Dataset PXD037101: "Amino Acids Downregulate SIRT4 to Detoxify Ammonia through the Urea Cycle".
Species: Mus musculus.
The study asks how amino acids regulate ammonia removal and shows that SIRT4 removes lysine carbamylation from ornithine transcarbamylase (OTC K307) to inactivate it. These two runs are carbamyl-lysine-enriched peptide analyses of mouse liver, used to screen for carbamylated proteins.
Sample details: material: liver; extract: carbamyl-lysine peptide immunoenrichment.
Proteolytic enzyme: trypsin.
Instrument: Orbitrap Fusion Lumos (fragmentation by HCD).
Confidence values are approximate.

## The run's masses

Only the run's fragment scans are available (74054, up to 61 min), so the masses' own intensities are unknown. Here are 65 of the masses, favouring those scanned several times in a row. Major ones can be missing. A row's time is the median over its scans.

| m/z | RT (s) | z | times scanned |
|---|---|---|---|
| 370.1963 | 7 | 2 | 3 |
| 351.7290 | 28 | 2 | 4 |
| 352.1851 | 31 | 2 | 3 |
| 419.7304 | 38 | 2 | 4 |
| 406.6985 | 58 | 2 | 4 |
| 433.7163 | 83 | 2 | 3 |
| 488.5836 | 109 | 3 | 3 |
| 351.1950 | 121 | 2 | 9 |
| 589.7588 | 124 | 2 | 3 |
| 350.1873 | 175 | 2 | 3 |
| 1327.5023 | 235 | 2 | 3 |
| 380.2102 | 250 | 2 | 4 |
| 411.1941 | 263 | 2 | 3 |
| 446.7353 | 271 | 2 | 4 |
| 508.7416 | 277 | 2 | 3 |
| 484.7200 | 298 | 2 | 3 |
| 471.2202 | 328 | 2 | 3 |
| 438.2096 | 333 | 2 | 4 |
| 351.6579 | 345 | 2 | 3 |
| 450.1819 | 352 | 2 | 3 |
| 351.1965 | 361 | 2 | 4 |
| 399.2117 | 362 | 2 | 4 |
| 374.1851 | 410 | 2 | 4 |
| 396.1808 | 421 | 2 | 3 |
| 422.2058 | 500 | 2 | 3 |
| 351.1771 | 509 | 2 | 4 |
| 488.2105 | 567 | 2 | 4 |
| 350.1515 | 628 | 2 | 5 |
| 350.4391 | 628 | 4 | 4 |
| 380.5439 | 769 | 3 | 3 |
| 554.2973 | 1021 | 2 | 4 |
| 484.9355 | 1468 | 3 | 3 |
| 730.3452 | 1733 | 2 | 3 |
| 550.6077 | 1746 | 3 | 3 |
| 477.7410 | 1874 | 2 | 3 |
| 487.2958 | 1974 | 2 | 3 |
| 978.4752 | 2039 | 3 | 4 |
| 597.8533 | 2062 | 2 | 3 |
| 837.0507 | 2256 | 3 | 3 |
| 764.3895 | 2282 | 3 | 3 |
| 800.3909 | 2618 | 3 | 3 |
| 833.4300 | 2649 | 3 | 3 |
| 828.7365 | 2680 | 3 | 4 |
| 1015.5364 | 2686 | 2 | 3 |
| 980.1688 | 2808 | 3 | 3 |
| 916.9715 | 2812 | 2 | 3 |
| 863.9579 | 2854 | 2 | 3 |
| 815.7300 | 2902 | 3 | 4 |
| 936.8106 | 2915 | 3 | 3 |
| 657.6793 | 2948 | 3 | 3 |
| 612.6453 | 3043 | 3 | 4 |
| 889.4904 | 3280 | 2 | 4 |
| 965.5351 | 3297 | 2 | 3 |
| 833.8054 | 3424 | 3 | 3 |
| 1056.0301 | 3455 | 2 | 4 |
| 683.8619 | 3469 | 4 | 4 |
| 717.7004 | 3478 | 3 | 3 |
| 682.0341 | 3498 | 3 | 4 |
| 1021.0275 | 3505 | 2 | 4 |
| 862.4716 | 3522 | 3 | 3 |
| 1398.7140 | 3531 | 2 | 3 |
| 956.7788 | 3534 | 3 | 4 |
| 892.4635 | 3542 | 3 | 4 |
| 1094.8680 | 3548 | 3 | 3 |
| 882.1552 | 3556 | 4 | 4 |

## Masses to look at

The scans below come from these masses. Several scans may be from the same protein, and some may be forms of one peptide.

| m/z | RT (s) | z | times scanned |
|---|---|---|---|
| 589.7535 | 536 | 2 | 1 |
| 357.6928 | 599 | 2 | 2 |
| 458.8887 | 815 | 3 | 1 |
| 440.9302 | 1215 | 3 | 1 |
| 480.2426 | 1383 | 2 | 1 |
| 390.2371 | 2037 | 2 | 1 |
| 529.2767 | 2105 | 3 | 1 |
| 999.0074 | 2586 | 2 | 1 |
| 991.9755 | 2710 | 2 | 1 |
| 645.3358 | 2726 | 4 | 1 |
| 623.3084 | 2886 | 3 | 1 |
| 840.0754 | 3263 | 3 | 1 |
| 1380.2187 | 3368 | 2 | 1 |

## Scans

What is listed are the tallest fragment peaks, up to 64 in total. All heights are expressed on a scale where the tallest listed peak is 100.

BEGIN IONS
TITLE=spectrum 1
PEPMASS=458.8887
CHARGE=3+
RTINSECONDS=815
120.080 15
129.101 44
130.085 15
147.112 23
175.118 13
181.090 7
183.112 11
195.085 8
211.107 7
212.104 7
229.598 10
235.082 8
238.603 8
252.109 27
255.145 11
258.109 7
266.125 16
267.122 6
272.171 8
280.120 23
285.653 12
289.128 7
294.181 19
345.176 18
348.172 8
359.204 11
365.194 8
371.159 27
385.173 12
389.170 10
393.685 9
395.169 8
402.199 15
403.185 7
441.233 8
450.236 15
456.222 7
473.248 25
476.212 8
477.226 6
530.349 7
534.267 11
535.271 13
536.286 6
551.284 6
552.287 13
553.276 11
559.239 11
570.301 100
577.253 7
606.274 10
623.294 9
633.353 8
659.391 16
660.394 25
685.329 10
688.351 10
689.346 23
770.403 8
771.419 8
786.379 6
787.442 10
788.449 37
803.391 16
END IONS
Peptide call: HNHSTLDPNSPR (near certain, 99%)
Peak labels:
y1 175.118
y2 272.171
y3 359.204
y4 473.248
y5 570.301
y5^2 285.653
y6 685.329
y8^2 450.236
b2 252.109
b3 389.170
b3^2 195.085
b4^2 238.603
b5 577.253
b5^2 289.128
b7^2 403.185
y2-17 255.145
y4-17 456.222
y5-18 552.287
y5-17 553.276
y8-18^2 441.233
b2-17 235.082
b3-18 371.159
b4-18^2 229.598
b5-18 559.239
b5-18^2 280.120
internal-PN 212.104

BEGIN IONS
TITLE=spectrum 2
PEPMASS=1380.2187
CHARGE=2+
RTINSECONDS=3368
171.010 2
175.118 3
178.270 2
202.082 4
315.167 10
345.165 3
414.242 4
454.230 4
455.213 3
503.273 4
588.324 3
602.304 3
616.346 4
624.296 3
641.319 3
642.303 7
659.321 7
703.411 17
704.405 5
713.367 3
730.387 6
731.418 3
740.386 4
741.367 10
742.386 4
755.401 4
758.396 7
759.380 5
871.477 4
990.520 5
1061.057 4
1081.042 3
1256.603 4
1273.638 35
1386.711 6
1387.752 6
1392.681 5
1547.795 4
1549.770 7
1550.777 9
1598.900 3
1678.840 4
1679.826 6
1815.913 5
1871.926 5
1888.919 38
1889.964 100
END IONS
Peptide call: SNLVGMGVIPLEYLPGETADSLGLTGR (near certain, 99%)
Peak labels:
y1 175.118
y7 703.411
y10 990.520
y13 1273.638
y14 1386.711
y15 1549.770
y16 1678.840
b2 202.082
b3 315.167
b4 414.242
b6 602.304
b7 659.321
b8 758.396
b9 871.477
y13-17 1256.603
y18-17 1871.926
b5-17 454.230
b7-18 641.319
b7-17 642.303
b8-18 740.386
b8-17 741.367
y15 13C 1550.777

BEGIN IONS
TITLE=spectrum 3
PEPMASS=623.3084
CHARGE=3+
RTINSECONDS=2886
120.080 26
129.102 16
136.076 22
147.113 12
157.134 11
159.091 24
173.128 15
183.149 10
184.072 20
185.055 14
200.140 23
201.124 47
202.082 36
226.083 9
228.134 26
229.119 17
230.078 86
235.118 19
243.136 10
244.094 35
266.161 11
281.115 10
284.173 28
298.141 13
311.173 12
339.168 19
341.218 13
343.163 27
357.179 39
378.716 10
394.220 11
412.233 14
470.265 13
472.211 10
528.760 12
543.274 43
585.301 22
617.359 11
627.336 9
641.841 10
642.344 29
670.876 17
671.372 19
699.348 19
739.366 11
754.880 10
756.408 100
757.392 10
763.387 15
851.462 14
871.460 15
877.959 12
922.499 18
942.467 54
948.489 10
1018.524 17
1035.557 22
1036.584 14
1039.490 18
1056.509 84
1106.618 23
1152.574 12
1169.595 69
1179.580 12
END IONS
Peptide call: NDIENILNWNVMQHK (near certain, 99%)
Peak labels:
y1 147.113
y2 284.173
y3 412.233
y4 543.274
y5 642.344
y7 942.467
y8 1056.509
y8^2 528.760
y9 1169.595
y9^2 585.301
y10^2 641.841
y12^2 763.387
b2 230.078
b3 343.163
b4 472.211
y1-18 129.102
y2-18 266.161
y3-18 394.220
y6-17 739.366
y8-17 1039.490
y9-17 1152.574
y12-17^2 754.880
a2 202.082
internal-NI-28 200.140
internal-DI-28 201.124
internal-EN-18 226.083
internal-NI 228.134
internal-DI 229.119
internal-IE 243.136
internal-EN 244.094
internal-IEN-18 339.168
internal-NIL 341.218
internal-IEN 357.179
internal-IENI 470.265
Imm-W 159.091

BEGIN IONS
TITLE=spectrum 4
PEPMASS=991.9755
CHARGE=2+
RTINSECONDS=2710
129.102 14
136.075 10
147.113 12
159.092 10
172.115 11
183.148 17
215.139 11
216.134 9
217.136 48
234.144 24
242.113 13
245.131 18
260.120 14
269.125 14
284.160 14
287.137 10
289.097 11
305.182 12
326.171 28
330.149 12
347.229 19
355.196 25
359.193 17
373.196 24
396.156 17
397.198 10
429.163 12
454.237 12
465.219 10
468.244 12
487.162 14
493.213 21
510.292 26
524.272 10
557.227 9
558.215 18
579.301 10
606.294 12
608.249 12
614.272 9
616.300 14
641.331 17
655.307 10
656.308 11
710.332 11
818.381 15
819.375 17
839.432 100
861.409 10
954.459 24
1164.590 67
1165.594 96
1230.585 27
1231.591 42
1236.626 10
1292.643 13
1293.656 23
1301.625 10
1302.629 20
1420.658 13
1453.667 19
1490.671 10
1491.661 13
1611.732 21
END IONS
Peptide call: MLQGTC[Carbamidomethyl]GAPIDPTMYLSK (near certain, 99%)
Peak labels:
y1 147.113
y2 234.144
y3 347.229
y4 510.292
y5 641.331
y7 839.432
y8 954.459
y10 1164.590
y12 1292.643
b2 245.131
y1-18 129.102
y2-18 216.134
a2 217.136
internal-QGT-18 269.125
internal-QGT 287.137
internal-C[Carbamidomethyl]GA 289.097
internal-PID 326.171
internal-PTM 330.149
internal-TMY 396.156
internal-PTMY 493.213
internal-PIDPT 524.272
internal-PTMYL 606.294
internal-PIDPTM 655.307
Imm-Y 136.075
y10 13C 1165.594

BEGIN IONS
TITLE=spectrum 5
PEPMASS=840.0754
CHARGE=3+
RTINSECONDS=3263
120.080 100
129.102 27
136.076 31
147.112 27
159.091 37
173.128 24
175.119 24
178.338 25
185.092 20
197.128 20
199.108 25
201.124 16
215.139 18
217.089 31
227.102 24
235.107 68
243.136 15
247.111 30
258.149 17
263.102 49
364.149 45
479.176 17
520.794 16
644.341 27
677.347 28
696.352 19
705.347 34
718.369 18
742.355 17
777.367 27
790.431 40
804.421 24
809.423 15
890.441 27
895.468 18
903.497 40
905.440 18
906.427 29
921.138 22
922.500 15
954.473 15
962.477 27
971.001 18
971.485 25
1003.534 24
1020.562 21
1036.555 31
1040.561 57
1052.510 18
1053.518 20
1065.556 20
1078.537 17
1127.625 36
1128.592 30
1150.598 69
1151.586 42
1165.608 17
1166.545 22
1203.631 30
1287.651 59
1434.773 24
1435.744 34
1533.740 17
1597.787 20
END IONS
Peptide call: FDTDVELTYFHNGGILNYMIR (near certain, 99%)
Peak labels:
y1 175.119
y5 696.352
y6 809.423
y7 922.500
y9 1036.555
y10 1150.598
y11 1287.651
y11^2 644.341
y13 1597.787
y16^2 971.001
b2 263.102
b3 364.149
b4 479.176
y16-17^2 962.477
a2 235.107
Imm-F 120.080
Imm-Y 136.076

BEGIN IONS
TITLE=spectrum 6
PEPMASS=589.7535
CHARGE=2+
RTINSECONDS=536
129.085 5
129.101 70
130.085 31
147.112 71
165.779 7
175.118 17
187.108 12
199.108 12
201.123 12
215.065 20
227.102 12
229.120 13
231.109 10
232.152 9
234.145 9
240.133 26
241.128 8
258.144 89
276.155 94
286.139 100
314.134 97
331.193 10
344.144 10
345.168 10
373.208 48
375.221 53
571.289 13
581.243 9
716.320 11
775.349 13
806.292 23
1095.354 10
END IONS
Peptide call: C[Carbamidomethyl]DKTDADPEK (very likely, 90%)
Peak labels:
y1 147.112
y2 276.155
y3 373.208
y7 775.349
b7 806.292
y1-18 129.101
y1-17 130.085
y2-18 258.144
p-17^2 581.243
internal-PE-28 199.108
internal-PE 227.102

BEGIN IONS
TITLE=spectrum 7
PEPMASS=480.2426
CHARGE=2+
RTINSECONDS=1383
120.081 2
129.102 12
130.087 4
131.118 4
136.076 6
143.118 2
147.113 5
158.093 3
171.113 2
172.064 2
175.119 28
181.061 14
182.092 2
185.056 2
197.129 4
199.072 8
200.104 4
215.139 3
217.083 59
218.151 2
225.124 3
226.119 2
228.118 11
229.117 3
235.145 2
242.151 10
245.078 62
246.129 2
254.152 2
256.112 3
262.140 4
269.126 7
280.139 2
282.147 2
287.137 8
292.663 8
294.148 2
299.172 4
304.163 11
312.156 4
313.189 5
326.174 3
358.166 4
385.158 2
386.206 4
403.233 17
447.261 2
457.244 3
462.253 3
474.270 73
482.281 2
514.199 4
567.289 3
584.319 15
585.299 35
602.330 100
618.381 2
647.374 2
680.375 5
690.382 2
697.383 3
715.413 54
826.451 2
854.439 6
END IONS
Peptide call: DEIQAVER (near certain, 99%)
Peak labels:
y1 175.119
y2 304.163
y3 403.233
y4 474.270
y5 602.330
y6 715.413
b2 245.078
b3 358.166
y1-17 158.093
y2-17 287.137
y3-17 386.206
y4-17 457.244
y5-18 584.319
y5-17 585.299
y5-18^2 292.663
y7-18 826.451
a2 217.083
internal-AV-28 143.118
internal-AV 171.113
internal-QA 200.104
internal-IQ 242.151
internal-QAV 299.172
internal-IQA 313.189

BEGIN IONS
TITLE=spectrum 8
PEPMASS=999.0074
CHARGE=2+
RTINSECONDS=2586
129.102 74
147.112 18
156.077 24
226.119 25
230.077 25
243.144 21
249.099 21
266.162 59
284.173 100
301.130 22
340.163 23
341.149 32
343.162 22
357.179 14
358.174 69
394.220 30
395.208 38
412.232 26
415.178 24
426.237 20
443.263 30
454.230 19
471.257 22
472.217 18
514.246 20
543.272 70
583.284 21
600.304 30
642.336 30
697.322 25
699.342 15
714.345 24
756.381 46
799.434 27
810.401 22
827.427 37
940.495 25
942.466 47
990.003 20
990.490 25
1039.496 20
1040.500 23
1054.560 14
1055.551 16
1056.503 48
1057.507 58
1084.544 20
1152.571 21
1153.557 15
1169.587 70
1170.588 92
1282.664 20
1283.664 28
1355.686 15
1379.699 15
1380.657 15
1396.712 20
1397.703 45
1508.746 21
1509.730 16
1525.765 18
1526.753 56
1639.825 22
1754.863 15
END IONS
Peptide call: KNDIENILNWNVMQHK isolated at M+1 (near certain, 98%)
Peak labels:
y1 147.112
y2 284.173
y3 412.232
y4 543.272
y5 642.336
y6 756.381
y7 942.466
y8 1056.503
y9 1169.587
y10 1282.664
y11 1396.712
y12 1525.765
b2 243.144
b3 358.174
b4 471.257
b5 600.304
b6 714.345
b7 827.427
b8 940.495
b9 1054.560
y1-18 129.102
y2-18 266.162
y3-18 394.220
y3-17 395.208
y8-17 1039.496
y9-17 1152.571
y11-17 1379.699
y12-17 1508.746
b2-17 226.119
b3-18 340.163
b3-17 341.149
b4-17 454.230
b6-17 697.322
b7-17 810.401
a4 443.263
a7 799.434
p-17^2 990.003
internal-ND 230.077
internal-NW 301.130
internal-NDI 343.162
internal-IEN 357.179
y8-17 13C 1040.500
y8 13C 1057.507
y9 13C 1170.588
y10 13C 1283.664

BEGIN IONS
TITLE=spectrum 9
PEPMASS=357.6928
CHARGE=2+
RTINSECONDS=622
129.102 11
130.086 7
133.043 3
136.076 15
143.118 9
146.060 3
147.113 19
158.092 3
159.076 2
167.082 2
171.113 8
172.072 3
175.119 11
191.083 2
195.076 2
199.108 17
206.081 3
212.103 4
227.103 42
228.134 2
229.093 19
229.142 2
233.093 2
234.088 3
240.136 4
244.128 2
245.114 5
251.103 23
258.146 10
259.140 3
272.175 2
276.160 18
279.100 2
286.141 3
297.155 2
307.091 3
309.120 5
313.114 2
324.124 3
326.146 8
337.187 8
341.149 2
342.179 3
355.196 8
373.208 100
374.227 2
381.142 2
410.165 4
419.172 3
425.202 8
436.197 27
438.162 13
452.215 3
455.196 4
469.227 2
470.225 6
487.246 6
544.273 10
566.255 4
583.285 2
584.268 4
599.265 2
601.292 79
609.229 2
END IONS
Peptide call: LGGNPEK (near certain, 99%)
Peak labels:
y1 147.113
y2 276.160
y3 373.208
y4 487.246
y4^2 244.128
y5 544.273
y6 601.292
b2 171.113
b3 228.134
b4 342.179
y1-18 129.102
y1-17 130.086
y2-18 258.146
y3-18 355.196
y4-17 470.225
y6-18 583.285
y6-17 584.268
a2 143.118
internal-GN 172.072
internal-PE-28 199.108
internal-NP 212.103
internal-PE 227.103
internal-GGN 229.093
internal-GGNP 326.146
internal-NPE 341.149

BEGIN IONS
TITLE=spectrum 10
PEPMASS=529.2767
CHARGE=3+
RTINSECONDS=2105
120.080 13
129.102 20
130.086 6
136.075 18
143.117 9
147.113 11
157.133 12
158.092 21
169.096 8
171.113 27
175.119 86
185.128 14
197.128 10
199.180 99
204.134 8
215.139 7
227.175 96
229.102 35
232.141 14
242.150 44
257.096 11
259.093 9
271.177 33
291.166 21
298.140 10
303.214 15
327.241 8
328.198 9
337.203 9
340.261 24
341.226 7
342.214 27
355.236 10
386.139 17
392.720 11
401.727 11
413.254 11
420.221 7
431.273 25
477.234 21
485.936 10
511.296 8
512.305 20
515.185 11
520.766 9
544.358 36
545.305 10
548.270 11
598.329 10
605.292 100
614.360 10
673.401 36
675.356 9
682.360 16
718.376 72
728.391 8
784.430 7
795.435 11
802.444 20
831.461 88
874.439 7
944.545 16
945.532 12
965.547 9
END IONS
Peptide call: MPYTQAVIHEIQR (very likely, 90%)
Peak labels:
y1 175.119
y4 545.305
y5 682.360
y6 795.435
y8 965.547
b2 229.102
y1-17 158.092
Imm-Y 136.075

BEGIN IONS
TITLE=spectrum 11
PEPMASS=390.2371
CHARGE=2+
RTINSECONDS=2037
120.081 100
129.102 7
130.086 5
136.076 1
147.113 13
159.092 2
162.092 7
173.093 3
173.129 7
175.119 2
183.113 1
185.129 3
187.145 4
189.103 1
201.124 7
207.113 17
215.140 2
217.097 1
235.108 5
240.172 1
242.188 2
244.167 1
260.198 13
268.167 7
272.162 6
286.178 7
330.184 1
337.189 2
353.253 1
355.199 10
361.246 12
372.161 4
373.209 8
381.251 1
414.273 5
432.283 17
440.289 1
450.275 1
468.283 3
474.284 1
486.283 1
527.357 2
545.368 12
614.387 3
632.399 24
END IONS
Peptide call: FSIATLK (near certain, 99%)
Peak labels:
y1 147.113
y2 260.198
y3 361.246
y4 432.283
y5 545.368
y6 632.399
b2 235.108
y1-18 129.102
y1-17 130.086
y2-18 242.188
y4-18 414.273
y5-18 527.357
y6-18 614.387
b2-18 217.097
b3-18 330.184
a2 207.113
internal-AT 173.093
internal-SI-28 173.129
internal-SI-18 183.113
internal-IA 185.129
internal-TL-28 187.145
internal-SI 201.124
internal-TL 215.140
internal-IAT-18 268.167
internal-SIA 272.162
internal-IAT 286.178
internal-SIAT 373.209
Imm-F 120.081

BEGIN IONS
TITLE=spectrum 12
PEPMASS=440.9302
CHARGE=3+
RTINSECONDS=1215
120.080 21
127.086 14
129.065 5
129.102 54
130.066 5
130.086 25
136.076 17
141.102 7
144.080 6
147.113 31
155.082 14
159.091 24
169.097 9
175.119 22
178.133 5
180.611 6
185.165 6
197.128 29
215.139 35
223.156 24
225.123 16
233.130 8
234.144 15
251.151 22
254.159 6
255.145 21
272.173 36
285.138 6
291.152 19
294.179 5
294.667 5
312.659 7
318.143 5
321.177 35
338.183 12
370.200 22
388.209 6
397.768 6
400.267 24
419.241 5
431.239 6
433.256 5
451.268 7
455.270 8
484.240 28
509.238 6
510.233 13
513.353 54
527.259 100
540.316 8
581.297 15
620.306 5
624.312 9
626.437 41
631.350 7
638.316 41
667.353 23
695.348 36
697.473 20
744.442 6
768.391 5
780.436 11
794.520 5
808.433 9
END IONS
Peptide call: RPGTDPALLKPR (near certain, 99%)
Peak labels:
y1 175.119
y2 272.173
y3 400.267
y4 513.353
y5 626.437
y6 697.473
y7 794.520
y7^2 397.768
b2 254.159
b5 527.259
b6 624.312
b6^2 312.659
b7 695.348
b8 808.433
y2-17 255.145
b5-17 510.233
a7 667.353
a8 780.436

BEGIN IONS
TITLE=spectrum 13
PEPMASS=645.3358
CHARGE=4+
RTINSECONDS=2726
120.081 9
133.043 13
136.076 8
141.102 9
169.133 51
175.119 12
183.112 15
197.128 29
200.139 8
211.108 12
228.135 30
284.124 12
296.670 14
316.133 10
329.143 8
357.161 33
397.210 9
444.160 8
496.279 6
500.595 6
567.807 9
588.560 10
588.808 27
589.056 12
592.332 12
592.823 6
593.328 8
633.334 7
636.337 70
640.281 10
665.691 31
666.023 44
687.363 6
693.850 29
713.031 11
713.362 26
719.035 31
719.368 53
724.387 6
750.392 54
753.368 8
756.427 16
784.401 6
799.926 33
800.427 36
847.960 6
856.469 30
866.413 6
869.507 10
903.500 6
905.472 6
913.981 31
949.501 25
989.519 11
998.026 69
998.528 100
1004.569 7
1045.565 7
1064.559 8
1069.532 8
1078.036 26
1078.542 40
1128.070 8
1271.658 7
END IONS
Peptide call: INPVC[Carbamidomethyl]PADLVIDHSIQVDFNRR (near certain, 99%)
Peak labels:
y1 175.119
y4 592.332
y4^2 296.670
y9^2 567.807
y10 1271.658
y10^2 636.337
y11^2 693.850
y12^2 750.392
y12^3 500.595
y13^2 799.926
y14^2 856.469
y15^2 913.981
y16^2 949.501
y16^3 633.334
y17^2 998.026
y17^3 665.691
y18^2 1078.036
y18^3 719.035
y20^3 784.401
b2 228.135
y14-17^2 847.960
y15-17^2 905.472
y17-17^2 989.519
y18-17^2 1069.532
b2-17 211.108
a2 200.139
internal-PV-28 169.133
internal-PV 197.128
internal-PAD 284.124
internal-PVC[Carbamidomethyl] 357.161
internal-PADL 397.210
internal-PADLV 496.279
internal-PVC[Carbamidomethyl]PAD 640.281
Imm-F 120.081
Imm-C(cam) 133.043
y17^3 13C 666.023
y18^3 13C 719.368
y13^2 13C 800.427
y17^2 13C 998.528
y18^2 13C 1078.542

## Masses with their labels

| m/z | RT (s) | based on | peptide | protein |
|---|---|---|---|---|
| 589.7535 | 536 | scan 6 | C[Carbamidomethyl]DKTDADPEK | Mtif2 |
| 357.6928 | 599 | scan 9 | LGGNPEK | Aco1 |
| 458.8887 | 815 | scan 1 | HNHSTLDPNSPR | a variant or close relative of Cyp2a12 |
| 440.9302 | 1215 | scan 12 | RPGTDPALLKPR | Mtif2 |
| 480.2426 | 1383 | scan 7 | DEIQAVER | Aco1 |
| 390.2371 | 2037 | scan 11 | FSIATLK | a variant or close relative of Cyp2a12 |
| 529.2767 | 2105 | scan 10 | MPYTQAVIHEIQR | a variant or close relative of Cyp2a12 |
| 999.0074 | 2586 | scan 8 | KNDIENILNWNVMQHK isolated at M+1 | Aco1 |
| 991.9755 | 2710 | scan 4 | MLQGTC[Carbamidomethyl]GAPIDPTMYLSK | a variant or close relative of Cyp2a12 |
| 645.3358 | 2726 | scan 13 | INPVC[Carbamidomethyl]PADLVIDHSIQVDFNRR | Aco1 |
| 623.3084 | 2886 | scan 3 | NDIENILNWNVMQHK | Aco1 |
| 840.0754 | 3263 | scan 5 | FDTDVELTYFHNGGILNYMIR | Aco1 |
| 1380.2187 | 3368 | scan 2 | SNLVGMGVIPLEYLPGETADSLGLTGR | Aco1 |

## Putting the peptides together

- Scans 1, 4, 10 and 11: 4 peptides of Cytochrome P450 2A12 (Cyp2a12, P56593) or of its close relatives.
- Scans 2, 3, 5, 7, 8, 9 and 13: 7 peptides of Cytoplasmic aconitate hydratase (Aco1, P28271). These scans cover residues 57-72, 107-135, 594-601, 806-832 and 865-885 of its 889 residues.
- Scans 6 and 12: 2 peptides of Translation initiation factor IF-2, mitochondrial (Mtif2, Q91YJ5). These scans cover residues 168-179 and 290-299 of its 727 residues.